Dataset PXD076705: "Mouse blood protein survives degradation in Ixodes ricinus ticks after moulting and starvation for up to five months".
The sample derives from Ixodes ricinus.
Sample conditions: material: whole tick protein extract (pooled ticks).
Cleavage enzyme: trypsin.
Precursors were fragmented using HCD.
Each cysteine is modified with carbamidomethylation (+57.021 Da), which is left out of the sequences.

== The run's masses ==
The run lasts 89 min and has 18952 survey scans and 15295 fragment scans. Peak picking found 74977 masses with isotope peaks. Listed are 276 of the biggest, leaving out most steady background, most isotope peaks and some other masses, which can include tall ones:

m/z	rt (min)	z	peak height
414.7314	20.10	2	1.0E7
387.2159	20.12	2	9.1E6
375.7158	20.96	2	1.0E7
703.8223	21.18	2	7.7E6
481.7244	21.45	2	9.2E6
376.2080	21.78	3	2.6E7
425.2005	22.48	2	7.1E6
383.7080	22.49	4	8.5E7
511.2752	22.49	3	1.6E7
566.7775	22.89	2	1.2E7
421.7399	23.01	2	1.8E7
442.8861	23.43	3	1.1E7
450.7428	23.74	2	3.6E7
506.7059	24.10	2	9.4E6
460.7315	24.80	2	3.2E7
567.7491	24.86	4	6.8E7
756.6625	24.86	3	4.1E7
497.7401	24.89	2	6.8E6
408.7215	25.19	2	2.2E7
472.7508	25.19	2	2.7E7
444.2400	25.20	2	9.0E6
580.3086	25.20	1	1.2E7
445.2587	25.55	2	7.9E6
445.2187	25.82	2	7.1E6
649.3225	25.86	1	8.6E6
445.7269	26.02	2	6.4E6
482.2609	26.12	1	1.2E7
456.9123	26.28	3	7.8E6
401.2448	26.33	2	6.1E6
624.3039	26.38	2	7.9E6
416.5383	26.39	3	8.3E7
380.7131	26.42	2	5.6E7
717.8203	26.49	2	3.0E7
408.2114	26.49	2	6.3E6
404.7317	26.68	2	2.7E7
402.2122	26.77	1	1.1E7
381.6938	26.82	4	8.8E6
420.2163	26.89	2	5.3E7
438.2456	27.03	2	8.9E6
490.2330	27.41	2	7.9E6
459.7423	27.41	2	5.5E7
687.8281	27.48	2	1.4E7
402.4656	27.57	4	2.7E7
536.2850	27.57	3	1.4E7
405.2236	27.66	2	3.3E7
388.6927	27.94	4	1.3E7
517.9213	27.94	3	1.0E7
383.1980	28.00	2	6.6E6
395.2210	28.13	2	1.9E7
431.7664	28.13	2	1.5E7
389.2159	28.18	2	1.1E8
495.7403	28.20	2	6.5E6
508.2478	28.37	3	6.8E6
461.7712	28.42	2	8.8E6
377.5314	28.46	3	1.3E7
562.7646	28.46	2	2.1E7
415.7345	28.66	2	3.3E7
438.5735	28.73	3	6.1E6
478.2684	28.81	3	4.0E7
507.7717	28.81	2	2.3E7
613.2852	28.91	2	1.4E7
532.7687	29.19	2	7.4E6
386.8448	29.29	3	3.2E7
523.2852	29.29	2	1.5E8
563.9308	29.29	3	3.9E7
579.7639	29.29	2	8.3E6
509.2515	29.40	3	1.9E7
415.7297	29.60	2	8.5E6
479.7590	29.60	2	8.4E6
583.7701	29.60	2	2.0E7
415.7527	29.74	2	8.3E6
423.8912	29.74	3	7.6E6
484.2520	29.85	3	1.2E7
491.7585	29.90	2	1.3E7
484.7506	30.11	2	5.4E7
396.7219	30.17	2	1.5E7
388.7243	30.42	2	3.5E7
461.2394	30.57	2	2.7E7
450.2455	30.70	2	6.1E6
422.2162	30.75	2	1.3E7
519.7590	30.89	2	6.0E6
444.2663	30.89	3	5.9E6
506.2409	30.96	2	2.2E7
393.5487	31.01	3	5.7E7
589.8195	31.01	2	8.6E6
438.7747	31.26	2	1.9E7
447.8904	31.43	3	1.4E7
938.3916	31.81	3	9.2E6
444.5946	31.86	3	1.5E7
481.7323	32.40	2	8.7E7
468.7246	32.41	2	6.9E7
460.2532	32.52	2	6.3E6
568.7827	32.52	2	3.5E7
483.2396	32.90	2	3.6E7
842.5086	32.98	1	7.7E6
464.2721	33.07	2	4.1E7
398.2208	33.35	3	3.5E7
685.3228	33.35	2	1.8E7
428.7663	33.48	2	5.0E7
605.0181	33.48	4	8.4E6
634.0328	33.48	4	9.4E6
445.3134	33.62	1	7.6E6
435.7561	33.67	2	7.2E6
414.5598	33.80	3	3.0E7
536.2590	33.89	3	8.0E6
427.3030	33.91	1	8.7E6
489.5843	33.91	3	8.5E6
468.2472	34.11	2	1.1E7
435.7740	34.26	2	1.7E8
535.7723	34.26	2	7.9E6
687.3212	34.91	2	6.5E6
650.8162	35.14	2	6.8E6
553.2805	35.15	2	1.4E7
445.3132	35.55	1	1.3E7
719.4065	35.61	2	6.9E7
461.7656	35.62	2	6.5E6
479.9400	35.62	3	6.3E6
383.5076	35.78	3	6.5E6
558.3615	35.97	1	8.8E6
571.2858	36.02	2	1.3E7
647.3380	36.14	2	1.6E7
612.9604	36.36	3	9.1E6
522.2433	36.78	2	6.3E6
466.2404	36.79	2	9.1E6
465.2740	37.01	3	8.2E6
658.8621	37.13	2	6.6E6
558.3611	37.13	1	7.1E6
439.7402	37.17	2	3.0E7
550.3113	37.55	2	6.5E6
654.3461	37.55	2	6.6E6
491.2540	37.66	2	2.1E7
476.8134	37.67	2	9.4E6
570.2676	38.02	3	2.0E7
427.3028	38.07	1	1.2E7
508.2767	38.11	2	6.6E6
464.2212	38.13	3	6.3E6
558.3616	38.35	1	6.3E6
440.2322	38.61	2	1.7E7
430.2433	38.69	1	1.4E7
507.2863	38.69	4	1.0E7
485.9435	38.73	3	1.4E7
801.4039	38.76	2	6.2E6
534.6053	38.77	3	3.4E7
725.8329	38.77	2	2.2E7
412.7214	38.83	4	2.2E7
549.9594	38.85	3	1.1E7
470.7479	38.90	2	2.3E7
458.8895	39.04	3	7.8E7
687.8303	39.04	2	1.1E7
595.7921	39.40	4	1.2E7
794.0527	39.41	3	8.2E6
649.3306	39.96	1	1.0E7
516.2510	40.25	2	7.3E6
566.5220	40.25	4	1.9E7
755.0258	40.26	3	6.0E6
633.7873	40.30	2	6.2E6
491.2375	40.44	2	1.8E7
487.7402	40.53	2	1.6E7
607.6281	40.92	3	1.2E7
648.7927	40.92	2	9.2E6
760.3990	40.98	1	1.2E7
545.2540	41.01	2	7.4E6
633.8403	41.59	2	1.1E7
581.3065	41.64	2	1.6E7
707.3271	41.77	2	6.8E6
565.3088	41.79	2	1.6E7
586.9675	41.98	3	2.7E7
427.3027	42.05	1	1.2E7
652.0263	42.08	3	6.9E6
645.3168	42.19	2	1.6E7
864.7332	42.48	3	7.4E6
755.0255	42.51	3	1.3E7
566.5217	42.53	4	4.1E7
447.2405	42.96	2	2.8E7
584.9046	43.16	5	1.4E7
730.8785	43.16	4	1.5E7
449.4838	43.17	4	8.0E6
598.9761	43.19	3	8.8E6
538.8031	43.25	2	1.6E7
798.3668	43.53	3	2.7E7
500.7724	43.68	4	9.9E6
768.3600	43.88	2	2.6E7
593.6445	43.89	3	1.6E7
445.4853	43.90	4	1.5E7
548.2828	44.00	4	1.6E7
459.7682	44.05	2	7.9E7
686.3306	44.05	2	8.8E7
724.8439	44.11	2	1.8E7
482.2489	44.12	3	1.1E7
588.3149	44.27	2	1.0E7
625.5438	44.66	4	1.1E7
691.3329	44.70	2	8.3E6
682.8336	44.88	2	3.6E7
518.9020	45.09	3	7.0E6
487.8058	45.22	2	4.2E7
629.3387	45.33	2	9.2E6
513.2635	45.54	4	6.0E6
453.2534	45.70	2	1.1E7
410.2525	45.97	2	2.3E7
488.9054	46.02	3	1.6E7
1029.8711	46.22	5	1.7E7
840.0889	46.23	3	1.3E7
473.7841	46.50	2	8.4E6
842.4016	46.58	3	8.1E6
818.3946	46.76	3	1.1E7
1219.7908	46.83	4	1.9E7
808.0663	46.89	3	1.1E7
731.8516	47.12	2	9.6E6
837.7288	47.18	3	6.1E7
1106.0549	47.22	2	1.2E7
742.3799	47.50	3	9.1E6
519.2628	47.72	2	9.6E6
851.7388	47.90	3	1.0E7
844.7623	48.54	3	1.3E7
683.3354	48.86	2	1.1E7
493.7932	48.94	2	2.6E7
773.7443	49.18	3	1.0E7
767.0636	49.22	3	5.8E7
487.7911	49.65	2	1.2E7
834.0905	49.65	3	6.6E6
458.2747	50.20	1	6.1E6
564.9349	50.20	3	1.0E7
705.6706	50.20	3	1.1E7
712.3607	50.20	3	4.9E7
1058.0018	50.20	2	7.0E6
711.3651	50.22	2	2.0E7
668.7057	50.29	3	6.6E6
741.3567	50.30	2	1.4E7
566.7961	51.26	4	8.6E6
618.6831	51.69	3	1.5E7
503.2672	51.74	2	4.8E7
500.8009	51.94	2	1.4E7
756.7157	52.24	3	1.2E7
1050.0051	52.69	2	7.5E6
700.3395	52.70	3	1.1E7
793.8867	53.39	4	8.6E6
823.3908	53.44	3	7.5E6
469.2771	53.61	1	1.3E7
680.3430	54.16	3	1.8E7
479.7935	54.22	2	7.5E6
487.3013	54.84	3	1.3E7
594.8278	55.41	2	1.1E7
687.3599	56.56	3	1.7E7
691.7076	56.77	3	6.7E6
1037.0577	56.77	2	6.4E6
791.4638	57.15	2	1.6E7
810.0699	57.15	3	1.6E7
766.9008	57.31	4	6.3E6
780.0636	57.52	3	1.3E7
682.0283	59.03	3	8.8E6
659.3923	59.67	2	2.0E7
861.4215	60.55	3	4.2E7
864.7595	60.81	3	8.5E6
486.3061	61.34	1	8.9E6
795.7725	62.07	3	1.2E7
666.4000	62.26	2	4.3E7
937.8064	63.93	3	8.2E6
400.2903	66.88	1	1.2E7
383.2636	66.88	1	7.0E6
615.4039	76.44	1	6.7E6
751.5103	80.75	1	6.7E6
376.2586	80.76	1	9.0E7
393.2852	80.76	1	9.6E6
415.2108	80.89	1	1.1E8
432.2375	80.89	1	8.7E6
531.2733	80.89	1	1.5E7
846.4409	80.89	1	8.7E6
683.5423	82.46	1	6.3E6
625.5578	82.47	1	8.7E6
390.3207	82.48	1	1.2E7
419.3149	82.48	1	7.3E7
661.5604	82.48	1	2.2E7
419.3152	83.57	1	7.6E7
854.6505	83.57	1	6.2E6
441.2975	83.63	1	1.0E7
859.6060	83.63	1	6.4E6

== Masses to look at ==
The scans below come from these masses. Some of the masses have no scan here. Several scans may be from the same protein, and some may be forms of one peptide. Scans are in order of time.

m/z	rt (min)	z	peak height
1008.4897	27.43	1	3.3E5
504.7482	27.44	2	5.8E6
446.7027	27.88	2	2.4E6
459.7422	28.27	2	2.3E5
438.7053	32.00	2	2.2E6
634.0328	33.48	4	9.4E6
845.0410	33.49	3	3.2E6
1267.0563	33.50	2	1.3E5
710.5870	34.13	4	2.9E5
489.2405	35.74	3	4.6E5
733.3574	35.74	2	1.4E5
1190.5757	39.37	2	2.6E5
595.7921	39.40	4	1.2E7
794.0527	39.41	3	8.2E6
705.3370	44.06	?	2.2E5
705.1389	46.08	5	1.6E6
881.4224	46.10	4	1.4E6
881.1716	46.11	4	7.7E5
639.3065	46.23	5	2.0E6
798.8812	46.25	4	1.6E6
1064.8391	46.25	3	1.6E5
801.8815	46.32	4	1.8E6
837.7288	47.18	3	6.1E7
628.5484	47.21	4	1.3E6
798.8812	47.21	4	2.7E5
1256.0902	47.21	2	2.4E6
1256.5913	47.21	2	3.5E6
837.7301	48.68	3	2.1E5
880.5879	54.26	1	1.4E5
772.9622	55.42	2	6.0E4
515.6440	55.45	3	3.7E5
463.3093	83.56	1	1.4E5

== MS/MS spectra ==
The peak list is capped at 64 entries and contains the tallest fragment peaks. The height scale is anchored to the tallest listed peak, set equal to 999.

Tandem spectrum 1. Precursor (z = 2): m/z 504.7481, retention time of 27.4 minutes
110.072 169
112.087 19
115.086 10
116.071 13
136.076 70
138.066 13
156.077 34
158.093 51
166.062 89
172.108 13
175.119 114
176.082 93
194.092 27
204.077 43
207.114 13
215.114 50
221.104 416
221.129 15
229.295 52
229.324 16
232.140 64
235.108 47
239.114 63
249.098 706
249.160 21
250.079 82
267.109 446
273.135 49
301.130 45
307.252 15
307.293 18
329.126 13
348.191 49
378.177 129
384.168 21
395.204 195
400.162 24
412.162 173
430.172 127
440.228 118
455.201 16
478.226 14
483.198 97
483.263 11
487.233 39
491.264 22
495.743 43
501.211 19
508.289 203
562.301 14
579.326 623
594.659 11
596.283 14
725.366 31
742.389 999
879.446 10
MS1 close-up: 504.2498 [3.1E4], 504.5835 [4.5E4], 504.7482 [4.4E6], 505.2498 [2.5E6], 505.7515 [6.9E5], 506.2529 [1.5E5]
Ion assignments:
y6	742.389
b2-H2O	249.098
y5	579.326
b2	267.109
y4	508.289
y3	395.204
b3-H2O	412.162
immonium H	110.072
y3-NH3	378.177
b3	430.172
y7²⁺	440.228
y1	175.119
b4-H2O	483.198
immonium Y	136.076
y2	232.140
a2	239.114
y1-NH3	158.093
y2-NH3	215.114
int. HY-CO	273.135
int. YAI	348.191
int. YA	235.108
int. HY	301.130
precursor-H2O²⁺	495.743
y6-NH3	725.366
y4-NH3	491.264
b4	501.211
immonium R-NH3	112.087
b5-H2O	596.283
y5-NH3	562.301
int. YA-CO	207.114
y7	879.446
Best hit: EHYAIYGR
Chance of being right: 0.99

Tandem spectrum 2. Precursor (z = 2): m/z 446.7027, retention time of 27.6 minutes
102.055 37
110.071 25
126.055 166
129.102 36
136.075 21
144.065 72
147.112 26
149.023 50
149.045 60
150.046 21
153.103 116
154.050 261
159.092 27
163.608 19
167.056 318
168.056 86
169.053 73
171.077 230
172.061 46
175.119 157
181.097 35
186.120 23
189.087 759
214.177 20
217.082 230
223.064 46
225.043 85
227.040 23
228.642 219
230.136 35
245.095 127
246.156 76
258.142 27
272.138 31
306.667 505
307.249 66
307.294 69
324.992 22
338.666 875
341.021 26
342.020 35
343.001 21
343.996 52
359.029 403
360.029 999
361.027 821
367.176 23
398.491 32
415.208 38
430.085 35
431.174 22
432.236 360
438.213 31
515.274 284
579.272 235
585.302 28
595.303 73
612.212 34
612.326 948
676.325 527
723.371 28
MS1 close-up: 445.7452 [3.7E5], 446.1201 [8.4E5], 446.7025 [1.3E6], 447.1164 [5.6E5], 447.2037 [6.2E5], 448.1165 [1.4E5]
Ion assignments:
y5-CH4SO	612.326
y5²⁺	338.666
a2	189.087
y5	676.325
y5-CH4SO²⁺	306.667
y3	432.236
y4-CH4SO	515.274
y4	579.272
b2	217.082
y1	175.119
y2	246.156
y3-NH3	415.208
immonium E	102.055
immonium W	159.092
int. PM(ox)W	431.174
Best hit: SEPM(ox)WAR
Chance of being right: 0.98

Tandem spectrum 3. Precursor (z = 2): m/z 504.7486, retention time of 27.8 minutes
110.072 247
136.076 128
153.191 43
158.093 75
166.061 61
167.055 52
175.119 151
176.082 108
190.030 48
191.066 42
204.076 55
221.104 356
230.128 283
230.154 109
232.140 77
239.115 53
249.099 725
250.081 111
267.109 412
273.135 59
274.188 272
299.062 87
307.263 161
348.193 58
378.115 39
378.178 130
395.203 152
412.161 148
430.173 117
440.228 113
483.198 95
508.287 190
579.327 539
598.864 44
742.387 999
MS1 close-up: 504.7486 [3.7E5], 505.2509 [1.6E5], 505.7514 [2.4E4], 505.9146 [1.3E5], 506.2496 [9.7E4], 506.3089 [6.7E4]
The same precursor as scan 1 and at about the same time. The peaks in common include that scan's b3, y1, y2, y3, y4, y5, y6 and y7²⁺.
Ion assignments:
y6	742.387
b2-H2O	249.099
y5	579.327
b2	267.109
immonium H	110.072
y4	508.287
y3	395.203
y1	175.119
b3-H2O	412.161
y3-NH3	378.178
immonium Y	136.076
b3	430.173
y7²⁺	440.228
b4-H2O	483.198
y2	232.140
y1-NH3	158.093
int. YAI	348.193
a2	239.115
Best hit: EHYAIYGR
Chance of being right: 0.99

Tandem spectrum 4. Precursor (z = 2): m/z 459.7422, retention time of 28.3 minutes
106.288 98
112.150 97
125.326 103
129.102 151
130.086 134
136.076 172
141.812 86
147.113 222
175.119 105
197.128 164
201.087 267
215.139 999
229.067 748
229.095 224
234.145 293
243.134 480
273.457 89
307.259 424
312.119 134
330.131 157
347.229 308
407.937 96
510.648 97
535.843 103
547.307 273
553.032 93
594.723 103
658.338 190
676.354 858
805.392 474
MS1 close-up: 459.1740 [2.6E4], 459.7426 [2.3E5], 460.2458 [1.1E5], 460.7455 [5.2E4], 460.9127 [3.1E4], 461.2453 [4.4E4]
Ion assignments:
a2	215.139
y6	676.354
b2	243.134
y7	805.392
y3	347.229
y2	234.145
y5	547.307
int. EA	201.087
y1	147.113
y6-H2O	658.338
int. EEA	330.131
y1-H2O	129.102
y1-NH3	130.086
int. EEA-H2O	312.119
Best hit: LEEAELSK
Chance of being right: 0.99

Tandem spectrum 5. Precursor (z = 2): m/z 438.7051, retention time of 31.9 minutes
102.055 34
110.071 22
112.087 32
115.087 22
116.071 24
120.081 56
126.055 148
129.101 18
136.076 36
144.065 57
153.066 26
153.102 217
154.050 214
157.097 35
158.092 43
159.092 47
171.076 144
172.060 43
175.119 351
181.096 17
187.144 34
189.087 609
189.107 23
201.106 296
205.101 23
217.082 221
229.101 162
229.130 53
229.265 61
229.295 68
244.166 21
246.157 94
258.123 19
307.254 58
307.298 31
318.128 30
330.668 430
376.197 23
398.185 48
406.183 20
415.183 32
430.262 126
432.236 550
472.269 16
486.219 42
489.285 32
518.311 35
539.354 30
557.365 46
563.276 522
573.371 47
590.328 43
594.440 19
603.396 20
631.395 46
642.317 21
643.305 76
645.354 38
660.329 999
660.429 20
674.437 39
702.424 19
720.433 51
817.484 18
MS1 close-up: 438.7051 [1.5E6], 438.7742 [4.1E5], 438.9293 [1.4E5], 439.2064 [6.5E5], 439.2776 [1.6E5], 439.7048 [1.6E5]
Against scan 2, this peptide measures about 16.00 Da lighter. Shared peaks include scan 2's b2, y1, y2 and y3. Moved by the same mass, divided by the ion's charge: that scan's y4 to 563.276, y5 to 660.329, y5²⁺ to 330.668.
Ion assignments:
y5	660.329
a2	189.087
y3	432.236
y4	563.276
y5²⁺	330.668
y1	175.119
int. PM-CO	201.106
b2	217.082
int. PM	229.101
y2	246.157
y5-NH3	643.305
y2-NH3	229.130
immonium W	159.092
y1-NH3	158.092
int. PMWA	486.219
immonium E	102.055
immonium R-NH3	112.087
int. PMW	415.183
int. MW	318.128
int. WA	258.123
Best hit: SEPMWAR
Chance of being right: 0.99

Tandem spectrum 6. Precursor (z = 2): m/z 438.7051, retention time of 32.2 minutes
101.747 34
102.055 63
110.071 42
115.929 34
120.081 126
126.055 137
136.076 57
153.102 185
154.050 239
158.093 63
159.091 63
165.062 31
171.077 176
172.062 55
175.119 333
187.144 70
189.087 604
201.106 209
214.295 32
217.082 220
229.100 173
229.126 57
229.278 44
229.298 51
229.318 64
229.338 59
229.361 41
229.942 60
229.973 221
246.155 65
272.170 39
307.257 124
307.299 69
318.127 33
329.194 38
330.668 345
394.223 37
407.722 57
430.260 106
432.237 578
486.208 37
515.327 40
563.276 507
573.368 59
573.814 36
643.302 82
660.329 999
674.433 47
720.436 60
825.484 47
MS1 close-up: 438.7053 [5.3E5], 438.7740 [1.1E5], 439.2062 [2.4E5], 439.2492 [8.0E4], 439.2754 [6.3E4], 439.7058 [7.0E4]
Same precursor as scan 5 and at about the same time. Shared peaks include that scan's b2, y1, y2, y3, y4, y5 and y5²⁺.
Ion assignments:
y5	660.329
a2	189.087
y3	432.237
y4	563.276
y5²⁺	330.668
y1	175.119
b2	217.082
int. PM-CO	201.106
int. PM	229.100
y5-NH3	643.302
y2	246.155
y1-NH3	158.093
immonium E	102.055
immonium W	159.091
y2-NH3	229.126
int. MW	318.127
Best hit: SEPMWAR
Chance of being right: 0.99

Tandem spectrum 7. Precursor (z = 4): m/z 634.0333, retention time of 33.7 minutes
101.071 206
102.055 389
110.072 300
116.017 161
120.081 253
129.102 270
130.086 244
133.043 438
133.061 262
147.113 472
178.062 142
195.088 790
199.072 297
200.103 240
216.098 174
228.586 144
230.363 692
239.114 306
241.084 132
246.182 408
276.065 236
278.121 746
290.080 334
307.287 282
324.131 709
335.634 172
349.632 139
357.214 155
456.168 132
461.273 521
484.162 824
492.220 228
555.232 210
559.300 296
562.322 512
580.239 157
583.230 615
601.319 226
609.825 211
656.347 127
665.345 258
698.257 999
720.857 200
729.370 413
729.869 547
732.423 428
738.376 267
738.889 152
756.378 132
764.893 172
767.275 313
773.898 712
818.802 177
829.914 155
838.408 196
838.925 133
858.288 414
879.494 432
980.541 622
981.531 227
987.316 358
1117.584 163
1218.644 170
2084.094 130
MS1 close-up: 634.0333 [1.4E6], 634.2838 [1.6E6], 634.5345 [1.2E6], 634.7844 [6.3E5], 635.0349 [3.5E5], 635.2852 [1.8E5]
Ion assignments:
b6	698.257
b4	484.162
b2	195.088
y14²⁺	773.898
b3	324.131
y9	980.541
b5	583.230
y13-NH3²⁺	729.869
y4	461.273
y5	562.322
y1	147.113
immonium C(cam)	133.043
y8	879.494
y7	732.423
b7	858.288
y13-H2O²⁺	729.370
y2	246.182
immonium E	102.055
int. EC	290.080
int. TH	239.114
immonium H	110.072
y10²⁺	559.300
y1-H2O	129.102
y13²⁺	738.376
y12-H2O²⁺	665.345
immonium F	120.081
y1-NH3	130.086
int. AQ	200.103
int. DC	276.065
y11-NH3²⁺	601.319
y11²⁺	609.825
a5	555.232
immonium Q	101.071
b14-H2O²⁺	818.802
int. SQ	216.098
y14-H2O²⁺	764.893
y11	1218.644
y15-NH3²⁺	829.914
y3-NH3	357.214
b6²⁺	349.632
a4	456.168
Best hit: GHECVDCEAQETHTFVATSQVK
Chance of being right: 0.99

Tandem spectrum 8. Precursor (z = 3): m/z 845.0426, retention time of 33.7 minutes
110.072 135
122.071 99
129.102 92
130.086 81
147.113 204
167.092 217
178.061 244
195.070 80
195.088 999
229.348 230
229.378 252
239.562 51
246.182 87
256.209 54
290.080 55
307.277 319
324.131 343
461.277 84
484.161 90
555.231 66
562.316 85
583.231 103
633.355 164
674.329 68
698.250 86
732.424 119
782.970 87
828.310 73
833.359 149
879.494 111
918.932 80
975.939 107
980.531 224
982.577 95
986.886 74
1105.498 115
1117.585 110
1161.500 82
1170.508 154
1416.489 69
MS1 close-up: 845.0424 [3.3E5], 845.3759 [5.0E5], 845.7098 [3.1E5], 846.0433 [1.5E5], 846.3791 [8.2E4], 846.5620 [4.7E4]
Same neutral mass as scan 7, at another charge and at about the same time. Shared peaks include that scan's b6, y1, y2, y4, y5, y7, y8 and y9.
Ion assignments:
b2	195.088
b3	324.131
y9	980.531
a2	167.092
y1	147.113
y6	633.355
immonium H	110.072
y7	732.424
y19²⁺	1105.498
y8	879.494
y10	1117.585
y17²⁺	975.939
b5	583.231
y1-H2O	129.102
b4	484.161
y2	246.182
b6	698.250
y5	562.316
y4	461.277
y20-NH3²⁺	1161.500
y1-NH3	130.086
b12	1416.489
a5	555.231
int. EC	290.080
Best hit: GHECVDCEAQETHTFVATSQVK
Chance of being right: 0.99

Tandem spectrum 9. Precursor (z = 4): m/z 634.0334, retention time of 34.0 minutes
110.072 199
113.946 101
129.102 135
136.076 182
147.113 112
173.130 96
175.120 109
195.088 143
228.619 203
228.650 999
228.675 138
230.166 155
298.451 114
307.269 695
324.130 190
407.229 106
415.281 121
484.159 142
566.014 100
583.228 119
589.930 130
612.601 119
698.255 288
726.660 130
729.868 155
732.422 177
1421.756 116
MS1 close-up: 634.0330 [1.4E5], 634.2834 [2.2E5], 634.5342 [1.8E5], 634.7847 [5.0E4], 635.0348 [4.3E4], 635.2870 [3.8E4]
The same precursor as scan 7 and at about the same time. Shared peaks include that scan's b2, b3, b4, b5, b6, y1 and y7.
Ion assignments:
b6	698.255
immonium H	110.072
b3	324.130
y7	732.422
y13-NH3²⁺	729.868
b2	195.088
b4	484.159
y1-H2O	129.102
b5	583.228
y1	147.113
Best hit: GHECVDCEAQETHTFVATSQVK
Chance of being right: 0.90

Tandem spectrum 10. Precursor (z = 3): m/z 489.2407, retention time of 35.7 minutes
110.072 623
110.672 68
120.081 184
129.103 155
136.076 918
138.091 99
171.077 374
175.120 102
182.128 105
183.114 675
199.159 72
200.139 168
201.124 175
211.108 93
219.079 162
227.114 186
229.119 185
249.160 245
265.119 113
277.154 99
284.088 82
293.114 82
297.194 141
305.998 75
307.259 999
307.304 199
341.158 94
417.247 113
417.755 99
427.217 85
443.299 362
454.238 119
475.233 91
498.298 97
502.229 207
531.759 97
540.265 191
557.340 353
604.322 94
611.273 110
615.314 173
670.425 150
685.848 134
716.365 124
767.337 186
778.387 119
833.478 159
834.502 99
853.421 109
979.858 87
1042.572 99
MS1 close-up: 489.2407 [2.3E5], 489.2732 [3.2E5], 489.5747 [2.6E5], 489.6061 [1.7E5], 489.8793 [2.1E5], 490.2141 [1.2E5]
Ion assignments:
immonium Y	136.076
immonium H	110.072
y9²⁺	540.265
y2	227.114
b2	229.119
a2	201.124
y6	716.365
y4	454.238
y7	853.421
y5²⁺	277.154
y9-NH3²⁺	531.759
y3	341.158
b2-H2O	211.108
y7²⁺	427.217
Best hit: LDGTPEHYVINHA
Chance of being right: 0.99

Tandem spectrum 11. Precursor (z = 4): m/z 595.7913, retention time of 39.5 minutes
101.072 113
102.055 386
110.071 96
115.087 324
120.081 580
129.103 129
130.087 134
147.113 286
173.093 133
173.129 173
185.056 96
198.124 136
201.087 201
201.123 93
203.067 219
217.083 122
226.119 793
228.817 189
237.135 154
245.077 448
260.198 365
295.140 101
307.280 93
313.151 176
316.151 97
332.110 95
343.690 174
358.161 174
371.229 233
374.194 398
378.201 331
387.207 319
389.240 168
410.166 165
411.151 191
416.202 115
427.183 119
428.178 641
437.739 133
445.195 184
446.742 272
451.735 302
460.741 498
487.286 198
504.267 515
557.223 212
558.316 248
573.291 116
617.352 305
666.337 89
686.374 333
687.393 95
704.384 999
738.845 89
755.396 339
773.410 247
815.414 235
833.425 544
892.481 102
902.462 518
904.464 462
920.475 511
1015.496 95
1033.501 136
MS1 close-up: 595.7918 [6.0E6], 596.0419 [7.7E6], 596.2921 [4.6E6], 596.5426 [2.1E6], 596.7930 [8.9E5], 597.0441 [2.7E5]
Ion assignments:
y6	704.384
int. PQ	226.119
int. PQSD	428.178
immonium F	120.081
y7	833.425
b8-H2O	902.462
y4	504.267
b8	920.475
b8²⁺	460.741
y8	904.464
int. DE	245.077
b3	374.194
immonium E	102.055
y2	260.198
b7-H2O	755.396
b6	686.374
b7-H2O²⁺	378.201
b7²⁺	387.207
y5	617.352
b8-H2O²⁺	451.735
y1	147.113
b5	558.316
b7	773.410
y7-H2O	815.414
y3-H2O	371.229
int. SD	203.067
int. PQSDE	557.223
int. EA	201.087
int. ESLD	445.195
int. PQS	313.151
int. LDE	358.161
b6²⁺	343.690
int. SL-CO	173.129
y3	389.240
b2	237.135
y9	1033.501
int. PQ-CO	198.124
y1-NH3	130.087
int. EA-CO	173.093
y1-H2O	129.103
int. ES	217.083
b10²⁺	573.291
immonium Q	101.072
a8	892.481
int. PQS-H2O	295.140
int. SLD	316.151
immonium H	110.071
int. SD-H2O	185.056
int. SDE	332.110
y9-H2O	1015.496
int. SL	201.123
b13²⁺	738.845
Best hit: VHHIAQSFPQSDEAESLDELK
Chance of being right: 0.99

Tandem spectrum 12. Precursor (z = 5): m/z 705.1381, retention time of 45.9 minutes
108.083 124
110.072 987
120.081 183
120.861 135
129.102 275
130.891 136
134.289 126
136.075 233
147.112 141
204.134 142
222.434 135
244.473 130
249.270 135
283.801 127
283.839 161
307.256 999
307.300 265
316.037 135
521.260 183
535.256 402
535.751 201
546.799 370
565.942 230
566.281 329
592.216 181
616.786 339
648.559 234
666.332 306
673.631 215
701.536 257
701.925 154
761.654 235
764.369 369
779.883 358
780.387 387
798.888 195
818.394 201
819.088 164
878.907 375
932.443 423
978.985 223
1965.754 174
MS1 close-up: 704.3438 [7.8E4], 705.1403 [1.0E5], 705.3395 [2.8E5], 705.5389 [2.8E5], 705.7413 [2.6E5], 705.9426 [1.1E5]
Ion assignments:
immonium H	110.072
b8	932.443
b9²⁺	535.256
b13²⁺+i	780.387
y9²⁺	546.799
b13²⁺	779.883
b10²⁺	616.786
b14³⁺+i	566.281
y1-H2O	129.102
precursor-H2O⁵⁺	701.536
immonium Y	136.075
b14³⁺	565.942
y21³⁺	818.394
immonium F	120.081
y2	204.134
y1	147.112
Best hit: YRLDGTPEHYVINHACATSEDVFRPFNQGK
Chance of being right: 0.90

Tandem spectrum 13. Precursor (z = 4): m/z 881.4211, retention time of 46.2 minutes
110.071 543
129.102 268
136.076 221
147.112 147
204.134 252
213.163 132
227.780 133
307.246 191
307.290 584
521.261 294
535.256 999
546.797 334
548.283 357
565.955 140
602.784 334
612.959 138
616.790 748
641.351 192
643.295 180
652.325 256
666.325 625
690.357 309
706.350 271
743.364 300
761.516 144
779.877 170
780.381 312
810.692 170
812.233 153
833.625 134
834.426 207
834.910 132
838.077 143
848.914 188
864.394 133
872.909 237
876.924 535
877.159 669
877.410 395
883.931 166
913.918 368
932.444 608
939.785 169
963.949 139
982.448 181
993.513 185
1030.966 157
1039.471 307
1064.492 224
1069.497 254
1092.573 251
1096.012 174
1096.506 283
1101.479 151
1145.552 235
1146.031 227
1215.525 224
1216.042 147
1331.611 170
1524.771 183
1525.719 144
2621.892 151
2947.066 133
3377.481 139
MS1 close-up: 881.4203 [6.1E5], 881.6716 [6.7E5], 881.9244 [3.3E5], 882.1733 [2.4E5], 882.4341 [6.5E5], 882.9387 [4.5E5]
Ion assignments:
b9²⁺	535.256
b10²⁺	616.790
b11²⁺	666.325
b8	932.444
immonium H	110.071
precursor-NH3⁴⁺	876.924
y16²⁺	913.918
b4	548.283
y9²⁺	546.797
b13²⁺+i	780.381
y6	690.357
y18²⁺	1039.471
y19²⁺+i	1096.506
b6	706.350
y1-H2O	129.102
b9	1069.497
y2	204.134
y20²⁺	1145.552
b21²⁺	1215.525
immonium Y	136.076
y8	993.513
y13	1524.771
y17²⁺	982.448
y19²⁺	1096.012
b13²⁺	779.877
b21³⁺	810.692
b15²⁺	883.931
y18-NH3²⁺	1030.966
y1	147.112
b14³⁺	565.955
b16²⁺	963.949
Best hit: YRLDGTPEHYVINHACATSEDVFRPFNQGK at M+1
Chance of being right: 0.99

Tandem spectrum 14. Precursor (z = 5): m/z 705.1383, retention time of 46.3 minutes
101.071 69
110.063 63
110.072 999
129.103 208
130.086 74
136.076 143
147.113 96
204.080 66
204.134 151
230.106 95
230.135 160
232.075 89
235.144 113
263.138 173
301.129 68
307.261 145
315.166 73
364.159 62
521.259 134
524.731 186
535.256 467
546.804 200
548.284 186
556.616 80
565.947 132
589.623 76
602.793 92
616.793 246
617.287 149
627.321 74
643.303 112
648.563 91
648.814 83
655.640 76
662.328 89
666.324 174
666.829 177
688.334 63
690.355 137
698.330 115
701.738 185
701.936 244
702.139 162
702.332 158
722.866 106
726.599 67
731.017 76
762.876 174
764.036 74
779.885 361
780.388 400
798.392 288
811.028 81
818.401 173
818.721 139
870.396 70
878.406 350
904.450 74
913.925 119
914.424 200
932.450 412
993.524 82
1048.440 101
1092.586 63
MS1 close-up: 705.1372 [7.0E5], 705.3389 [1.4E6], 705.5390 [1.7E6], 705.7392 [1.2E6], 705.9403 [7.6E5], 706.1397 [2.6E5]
Same precursor as scan 12 and at about the same time. The peaks in common include that scan's b9²⁺, b10²⁺, b13²⁺, b14³⁺, y1, y2, y9²⁺ and y21³⁺.
Ion assignments:
immonium H	110.072
b9²⁺	535.256
b8	932.450
b13²⁺+i	780.388
b13²⁺	779.885
y15²⁺	878.406
y14²⁺	798.392
b10²⁺	616.793
precursor-NH3⁵⁺+i	701.936
y1-H2O	129.103
y9²⁺	546.804
b8-H2O	914.424
b4	548.284
precursor-NH3⁵⁺	701.738
b11²⁺+i	666.829
b11²⁺	666.324
y13²⁺	762.876
y21³⁺	818.401
int. YV	263.138
precursor-NH3⁵⁺+2i	702.139
y2	204.134
immonium Y	136.076
y6	690.355
b14³⁺	565.947
y16²⁺	913.925
int. YV-CO	235.144
b12²⁺	722.866
y1	147.113
int. AC	232.075
y8	993.524
y19³⁺	731.017
b15³⁺	589.623
y1-NH3	130.086
a8	904.450
y20³⁺	764.036
y3-NH3	315.166
immonium Q	101.071
int. HY	301.129
int. AC-CO	204.080
b6-H2O	688.334
y9	1092.586
int. PEH	364.159
Best hit: YRLDGTPEHYVINHACATSEDVFRPFNQGK
Chance of being right: 0.99

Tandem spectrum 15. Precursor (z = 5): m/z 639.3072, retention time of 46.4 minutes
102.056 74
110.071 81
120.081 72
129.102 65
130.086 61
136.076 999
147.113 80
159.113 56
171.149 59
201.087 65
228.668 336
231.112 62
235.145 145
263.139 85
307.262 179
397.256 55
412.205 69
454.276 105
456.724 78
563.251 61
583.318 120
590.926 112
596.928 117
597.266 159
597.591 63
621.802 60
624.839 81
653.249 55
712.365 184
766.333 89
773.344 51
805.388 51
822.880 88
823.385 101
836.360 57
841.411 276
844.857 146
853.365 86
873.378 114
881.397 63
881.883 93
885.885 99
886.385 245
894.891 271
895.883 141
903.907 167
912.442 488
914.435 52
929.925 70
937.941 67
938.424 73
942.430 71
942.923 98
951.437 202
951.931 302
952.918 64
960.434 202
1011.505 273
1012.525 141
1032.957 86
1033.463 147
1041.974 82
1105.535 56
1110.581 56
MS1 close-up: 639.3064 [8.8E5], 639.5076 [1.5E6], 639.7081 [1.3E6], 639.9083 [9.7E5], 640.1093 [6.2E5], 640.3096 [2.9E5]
Ion assignments:
immonium Y	136.076
y8	912.442
b16-NH3²⁺	951.931
y7	841.411
y9	1011.505
b15-H2O²⁺	894.891
b16-H2O²⁺	951.437
b16²⁺	960.434
y6	712.365
b15²⁺	903.907
b17-NH3²⁺	1033.463
b14-NH3²⁺	844.857
int. YV-CO	235.145
y5	583.318
y4	454.276
y7-H2O	823.385
b17-H2O²⁺	1032.957
b14²⁺	853.365
int. YV	263.139
b17²⁺	1041.974
immonium H	110.071
y1	147.113
y8²⁺	456.724
immonium E	102.056
immonium F	120.081
y16-H2O²⁺	929.925
b6²⁺	412.205
y1-H2O	129.102
int. AE	201.087
y1-NH3	130.086
b10-NH3²⁺	621.802
y10	1110.581
b9-NH3	1105.535
y3	397.256
b6-H2O	805.388
Best hit: QFYVREEGLHGNCDTLYVVAEEEGHLK
Chance of being right: 0.99

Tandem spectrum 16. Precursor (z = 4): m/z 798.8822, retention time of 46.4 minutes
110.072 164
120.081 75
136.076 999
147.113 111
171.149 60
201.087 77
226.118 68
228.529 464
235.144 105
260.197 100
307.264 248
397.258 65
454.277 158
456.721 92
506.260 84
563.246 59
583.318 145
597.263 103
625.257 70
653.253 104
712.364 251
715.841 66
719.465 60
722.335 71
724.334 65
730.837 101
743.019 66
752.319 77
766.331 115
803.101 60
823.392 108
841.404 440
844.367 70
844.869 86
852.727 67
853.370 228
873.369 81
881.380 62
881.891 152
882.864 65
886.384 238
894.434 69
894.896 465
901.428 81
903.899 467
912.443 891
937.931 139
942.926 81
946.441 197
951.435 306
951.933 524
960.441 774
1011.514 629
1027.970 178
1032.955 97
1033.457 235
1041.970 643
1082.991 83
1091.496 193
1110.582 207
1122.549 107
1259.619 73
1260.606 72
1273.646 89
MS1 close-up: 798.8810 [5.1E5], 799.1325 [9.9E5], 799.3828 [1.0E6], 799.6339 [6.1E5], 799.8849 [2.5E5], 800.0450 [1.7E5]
Same neutral mass as scan 15, in a different charge state and at about the same time. Recurring here: scan 15's y4, y5, y6, y7, y8, y8²⁺, y9 and y10.
Ion assignments:
immonium Y	136.076
y8	912.443
b16²⁺	960.441
b17²⁺	1041.970
y9	1011.514
b16-NH3²⁺	951.933
b15²⁺	903.899
b15-H2O²⁺	894.896
y7	841.404
b16-H2O²⁺	951.435
y6	712.364
b17-NH3²⁺	1033.457
b14²⁺	853.370
y10	1110.582
b18²⁺	1091.496
immonium H	110.072
y4	454.277
y5	583.318
y1	147.113
y7-H2O	823.392
b9	1122.549
y2	260.197
b17-H2O²⁺	1032.955
y8²⁺	456.721
y11	1273.646
b14-NH3²⁺	844.869
y9²⁺	506.260
b18-NH3²⁺	1082.991
int. AE	201.087
immonium F	120.081
b10	1259.619
b14-H2O²⁺	844.367
y8-H2O	894.434
b12²⁺	715.841
y3	397.258
Best hit: QFYVREEGLHGNCDTLYVVAEEEGHLK
Chance of being right: 0.99

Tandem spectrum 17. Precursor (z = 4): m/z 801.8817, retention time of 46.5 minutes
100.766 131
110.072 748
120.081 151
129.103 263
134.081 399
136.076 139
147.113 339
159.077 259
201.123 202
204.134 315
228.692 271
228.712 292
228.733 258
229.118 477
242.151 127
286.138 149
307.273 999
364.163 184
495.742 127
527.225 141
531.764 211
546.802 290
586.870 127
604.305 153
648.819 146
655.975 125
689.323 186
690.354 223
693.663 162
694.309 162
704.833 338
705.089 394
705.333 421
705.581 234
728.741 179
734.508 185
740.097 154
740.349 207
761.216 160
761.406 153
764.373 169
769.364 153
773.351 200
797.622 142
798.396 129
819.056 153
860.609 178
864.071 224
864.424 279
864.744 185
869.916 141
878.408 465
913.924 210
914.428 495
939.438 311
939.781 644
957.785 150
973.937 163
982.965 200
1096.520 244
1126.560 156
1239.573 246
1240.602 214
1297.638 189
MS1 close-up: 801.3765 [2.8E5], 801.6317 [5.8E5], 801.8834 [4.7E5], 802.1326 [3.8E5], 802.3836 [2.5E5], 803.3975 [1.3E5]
Ion assignments:
immonium H	110.072
y24³⁺	939.781
y16²⁺+i	914.428
b2	229.118
y15²⁺	878.408
y1	147.113
y2	204.134
y9²⁺	546.802
y22³⁺	864.424
y1-H2O	129.103
y19²⁺	1096.520
y6	690.354
b11	1240.602
y16²⁺	913.924
a2	201.123
y27⁴⁺	773.351
b12²⁺	689.323
int. PEH	364.163
y20³⁺	764.373
y17-NH3²⁺	973.937
y18³⁺	693.663
y10²⁺	604.305
immonium F	120.081
b3	286.138
int. PEHY	527.225
immonium Y	136.076
y14²⁺	798.396
Best hit: LDGTPEHYVIN(deam)HACATSEDVFRPFNQGK at M+1
Chance of being right: 0.50
Next best: LDGTPEHYVINHACATSEDVFRPFNQGK at M+2 (0.40)
Deamidation and a 13C precursor both add about 1 Da.

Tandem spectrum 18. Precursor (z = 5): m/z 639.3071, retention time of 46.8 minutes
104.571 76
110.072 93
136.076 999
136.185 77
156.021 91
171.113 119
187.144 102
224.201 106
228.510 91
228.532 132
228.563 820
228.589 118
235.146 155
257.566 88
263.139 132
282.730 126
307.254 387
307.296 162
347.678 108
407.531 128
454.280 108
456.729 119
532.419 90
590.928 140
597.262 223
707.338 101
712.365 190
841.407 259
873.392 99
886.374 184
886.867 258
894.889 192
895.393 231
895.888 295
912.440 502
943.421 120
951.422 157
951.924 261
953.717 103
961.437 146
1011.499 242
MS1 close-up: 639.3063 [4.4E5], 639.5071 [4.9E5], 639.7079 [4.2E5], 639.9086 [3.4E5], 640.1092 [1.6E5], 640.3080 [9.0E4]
The same precursor as scan 15 and at about the same time. Shared peaks include scan 15's y4, y6, y7, y8, y8²⁺ and y9.
Ion assignments:
immonium Y	136.076
y8	912.440
b15-NH3²⁺+i	895.888
b16-NH3²⁺	951.924
y7	841.407
y9	1011.499
b15-NH3²⁺	895.393
b15-H2O²⁺	894.889
y6	712.365
b16-H2O²⁺	951.422
int. YV-CO	235.146
int. YV	263.139
y8²⁺	456.729
int. GL	171.113
y4	454.280
y6-H2O²⁺	347.678
b12-NH3²⁺	707.338
y15-NH3²⁺	873.392
immonium H	110.072
Best hit: QFYVREEGLHGNCDTLYVVAEEEGHLK
Chance of being right: 0.60

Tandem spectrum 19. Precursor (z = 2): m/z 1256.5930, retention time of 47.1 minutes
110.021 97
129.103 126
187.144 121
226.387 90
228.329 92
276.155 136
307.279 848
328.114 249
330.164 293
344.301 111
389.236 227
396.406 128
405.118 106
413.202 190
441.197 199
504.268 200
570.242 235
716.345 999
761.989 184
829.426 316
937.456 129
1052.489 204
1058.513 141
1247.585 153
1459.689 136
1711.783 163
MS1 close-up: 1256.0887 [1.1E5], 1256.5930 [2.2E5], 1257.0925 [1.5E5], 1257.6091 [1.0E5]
Ion assignments:
y6	716.345
y7	829.426
b3	330.164
int. PDD	328.114
int. PDDLE	570.242
y3	389.236
b9	1052.489
y4	504.268
int. LPDD	441.197
y15	1711.783
precursor-NH3²⁺	1247.585
y13	1459.689
y2	276.155
b8	937.456
y1-H2O	129.103
a2	187.144
Best hit: TLDLEEVHDANTDTQLPDDLEK at M+1
Chance of being right: 0.90

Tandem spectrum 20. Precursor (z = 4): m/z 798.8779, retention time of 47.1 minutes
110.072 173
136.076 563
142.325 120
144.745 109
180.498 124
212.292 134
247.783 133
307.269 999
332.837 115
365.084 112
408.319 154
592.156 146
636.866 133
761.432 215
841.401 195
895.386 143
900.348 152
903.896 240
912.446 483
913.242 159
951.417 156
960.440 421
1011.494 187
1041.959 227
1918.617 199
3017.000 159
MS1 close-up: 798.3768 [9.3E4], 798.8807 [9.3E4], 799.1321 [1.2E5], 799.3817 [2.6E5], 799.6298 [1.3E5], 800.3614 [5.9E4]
The same neutral mass as scan 15, at another charge. Shared peaks include scan 15's b15²⁺, b16²⁺, b17²⁺, y7, y8 and y9.
Ion assignments:
immonium Y	136.076
y8	912.446
b16²⁺	960.440
b15²⁺	903.896
b17²⁺	1041.959
y7	841.401
y9	1011.494
immonium H	110.072
b16-H2O²⁺	951.417
b15-NH3²⁺	895.386
Best hit: QFYVREEGLHGNCDTLYVVAEEEGHLK
Chance of being right: 0.60

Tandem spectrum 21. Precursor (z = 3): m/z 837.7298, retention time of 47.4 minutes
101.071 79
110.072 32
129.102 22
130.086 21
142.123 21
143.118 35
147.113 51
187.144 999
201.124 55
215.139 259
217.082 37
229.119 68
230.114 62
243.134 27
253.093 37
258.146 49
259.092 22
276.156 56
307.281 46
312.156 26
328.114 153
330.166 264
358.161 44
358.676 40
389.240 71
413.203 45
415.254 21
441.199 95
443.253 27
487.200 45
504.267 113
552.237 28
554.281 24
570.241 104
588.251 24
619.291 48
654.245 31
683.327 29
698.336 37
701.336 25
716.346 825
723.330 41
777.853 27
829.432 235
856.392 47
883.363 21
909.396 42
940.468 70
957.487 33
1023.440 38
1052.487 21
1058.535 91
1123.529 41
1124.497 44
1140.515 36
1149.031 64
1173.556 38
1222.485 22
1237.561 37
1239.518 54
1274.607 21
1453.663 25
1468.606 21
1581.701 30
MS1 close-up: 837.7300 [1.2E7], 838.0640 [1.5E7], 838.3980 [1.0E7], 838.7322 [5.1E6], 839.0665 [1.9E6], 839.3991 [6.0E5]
Ion assignments:
a2	187.144
y6	716.346
b3	330.166
b2	215.139
y7	829.432
int. PDD	328.114
y4	504.267
int. PDDLE	570.241
int. LPDD	441.199
y9	1058.535
immonium Q	101.071
y3	389.240
y8-NH3	940.468
int. LD	229.119
y20²⁺	1149.031
int. TQ	230.114
y2	276.156
int. LD-CO	201.124
y1	147.113
y2-H2O	258.146
y5	619.291
y15²⁺	856.392
int. DLEE	487.200
int. DLE	358.161
b10	1123.529
y6²⁺	358.676
y10	1173.556
int. TD	217.082
b11	1237.561
int. HD	253.093
y6-H2O	698.336
y20-NH3²⁺	1140.515
y8	957.487
immonium H	110.072
b6-H2O	683.327
int. LE	243.134
b14²⁺	777.853
b4	443.253
b3-H2O	312.156
b6	701.336
b5-H2O	554.281
int. EE	259.092
y1-H2O	129.102
y11	1274.607
b9	1052.487
y1-NH3	130.086
a4	415.254
Best hit: TLDLEEVHDANTDTQLPDDLEK
Chance of being right: 0.99

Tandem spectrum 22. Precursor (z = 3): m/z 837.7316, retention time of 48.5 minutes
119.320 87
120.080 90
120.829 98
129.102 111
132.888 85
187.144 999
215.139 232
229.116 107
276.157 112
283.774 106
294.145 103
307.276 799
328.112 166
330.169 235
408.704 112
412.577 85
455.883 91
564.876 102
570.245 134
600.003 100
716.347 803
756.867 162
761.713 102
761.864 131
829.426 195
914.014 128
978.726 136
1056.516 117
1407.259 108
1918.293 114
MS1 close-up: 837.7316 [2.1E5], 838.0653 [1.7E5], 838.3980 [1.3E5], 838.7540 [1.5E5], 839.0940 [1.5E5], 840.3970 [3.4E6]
The same precursor as scan 21. The peaks in common include scan 21's b2, b3, y2, y6 and y7.
Ion assignments:
a2	187.144
y6	716.347
b3	330.169
b2	215.139
y7	829.426
int. PDD	328.112
y2	276.157
y1-H2O	129.102
int. LD	229.116
Best hit: TLDLEEVHDANTDTQLPDDLEK
Chance of being right: 0.60

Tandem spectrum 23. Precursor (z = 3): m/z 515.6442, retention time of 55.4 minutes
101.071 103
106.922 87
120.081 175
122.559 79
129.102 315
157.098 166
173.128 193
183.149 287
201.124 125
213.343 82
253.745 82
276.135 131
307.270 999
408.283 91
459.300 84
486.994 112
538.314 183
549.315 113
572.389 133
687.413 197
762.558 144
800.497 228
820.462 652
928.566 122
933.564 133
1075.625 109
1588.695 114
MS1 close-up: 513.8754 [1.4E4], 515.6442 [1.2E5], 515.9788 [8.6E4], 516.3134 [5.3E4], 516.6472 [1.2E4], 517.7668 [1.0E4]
Ion assignments:
a2	129.102
y7	800.497
y6	687.413
y9²⁺	538.314
immonium F	120.081
b2	157.098
y5	572.389
y8	928.566
y9	1075.625
immonium Q	101.071
y4	459.300
Best hit: GVLSIFQLDLVKGR
Chance of being right: 0.95

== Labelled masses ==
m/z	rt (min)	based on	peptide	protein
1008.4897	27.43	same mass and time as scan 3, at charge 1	EHYAIYGR	Putative vitellogenin-2 (V5GJN1)
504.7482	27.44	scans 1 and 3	EHYAIYGR	Putative vitellogenin-2 (V5GJN1)
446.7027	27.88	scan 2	SEPM(ox)WAR	Putative vitellogenin-2 (V5GJN1)
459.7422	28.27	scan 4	LEEAELSK	Putative vitellogenin-2 (V5GJN1)
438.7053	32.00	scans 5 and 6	SEPMWAR	Putative vitellogenin-2 (V5GJN1)
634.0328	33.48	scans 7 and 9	GHECVDCEAQETHTFVATSQVK	Putative vitellogenin-2 (V5GJN1)
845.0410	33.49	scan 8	GHECVDCEAQETHTFVATSQVK	Putative vitellogenin-2 (V5GJN1)
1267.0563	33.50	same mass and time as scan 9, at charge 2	GHECVDCEAQETHTFVATSQVK	Putative vitellogenin-2 (V5GJN1)
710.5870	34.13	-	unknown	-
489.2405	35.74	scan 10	LDGTPEHYVINHA	Putative vitellogenin-2 (V5GJN1)
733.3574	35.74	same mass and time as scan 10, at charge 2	LDGTPEHYVINHA	Putative vitellogenin-2 (V5GJN1)
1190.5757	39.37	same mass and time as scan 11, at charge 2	VHHIAQSFPQSDEAESLDELK	Putative vitellogenin-2 (V5GJN1)
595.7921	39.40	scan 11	VHHIAQSFPQSDEAESLDELK	Putative vitellogenin-2 (V5GJN1)
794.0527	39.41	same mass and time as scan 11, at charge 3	VHHIAQSFPQSDEAESLDELK	Putative vitellogenin-2 (V5GJN1)
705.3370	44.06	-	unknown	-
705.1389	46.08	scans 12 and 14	YRLDGTPEHYVINHACATSEDVFRPFNQGK	Putative vitellogenin-2 (V5GJN1)
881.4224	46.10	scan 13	YRLDGTPEHYVINHACATSEDVFRPFNQGK at M+1	Putative vitellogenin-2 (V5GJN1)
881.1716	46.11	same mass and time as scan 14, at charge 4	YRLDGTPEHYVINHACATSEDVFRPFNQGK	Putative vitellogenin-2 (V5GJN1)
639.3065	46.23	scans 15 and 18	QFYVREEGLHGNCDTLYVVAEEEGHLK	Putative vitellogenin-2 (V5GJN1)
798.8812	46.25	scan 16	QFYVREEGLHGNCDTLYVVAEEEGHLK	Putative vitellogenin-2 (V5GJN1)
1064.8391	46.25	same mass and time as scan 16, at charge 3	QFYVREEGLHGNCDTLYVVAEEEGHLK	Putative vitellogenin-2 (V5GJN1)
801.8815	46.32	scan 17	LDGTPEHYVIN(deam)HACATSEDVFRPFNQGK at M+1 (uncertain)	Putative vitellogenin-2 (V5GJN1)
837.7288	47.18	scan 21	TLDLEEVHDANTDTQLPDDLEK	Putative vitellogenin-2 (V5GJN1)
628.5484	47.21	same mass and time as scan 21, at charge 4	TLDLEEVHDANTDTQLPDDLEK	Putative vitellogenin-2 (V5GJN1)
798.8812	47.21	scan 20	QFYVREEGLHGNCDTLYVVAEEEGHLK (uncertain)	Putative vitellogenin-2 (V5GJN1), if the peptide is right
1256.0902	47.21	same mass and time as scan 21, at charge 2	TLDLEEVHDANTDTQLPDDLEK	Putative vitellogenin-2 (V5GJN1)
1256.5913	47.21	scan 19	TLDLEEVHDANTDTQLPDDLEK at M+1	Putative vitellogenin-2 (V5GJN1)
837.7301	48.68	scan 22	TLDLEEVHDANTDTQLPDDLEK (uncertain)	Putative vitellogenin-2 (V5GJN1), if the peptide is right
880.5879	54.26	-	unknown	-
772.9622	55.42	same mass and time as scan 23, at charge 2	GVLSIFQLDLVKGR	Putative vitellogenin-2 (V5GJN1)
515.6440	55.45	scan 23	GVLSIFQLDLVKGR	Putative vitellogenin-2 (V5GJN1)
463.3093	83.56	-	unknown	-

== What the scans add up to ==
- Scans 1, 2, 3, 4, 5, 6, 7, 8, 9, 10, 11, 12, 13, 14, 15, 16, 17, 19, 21 and 23: 11 peptides of Putative vitellogenin-2 (V5GJN1). These scans cover residues 110-124, 129-142, 150-176, 189-196, 199-250 and 259-301 of its 1537 residues. Scans 18, 20 and 22 may belong here too.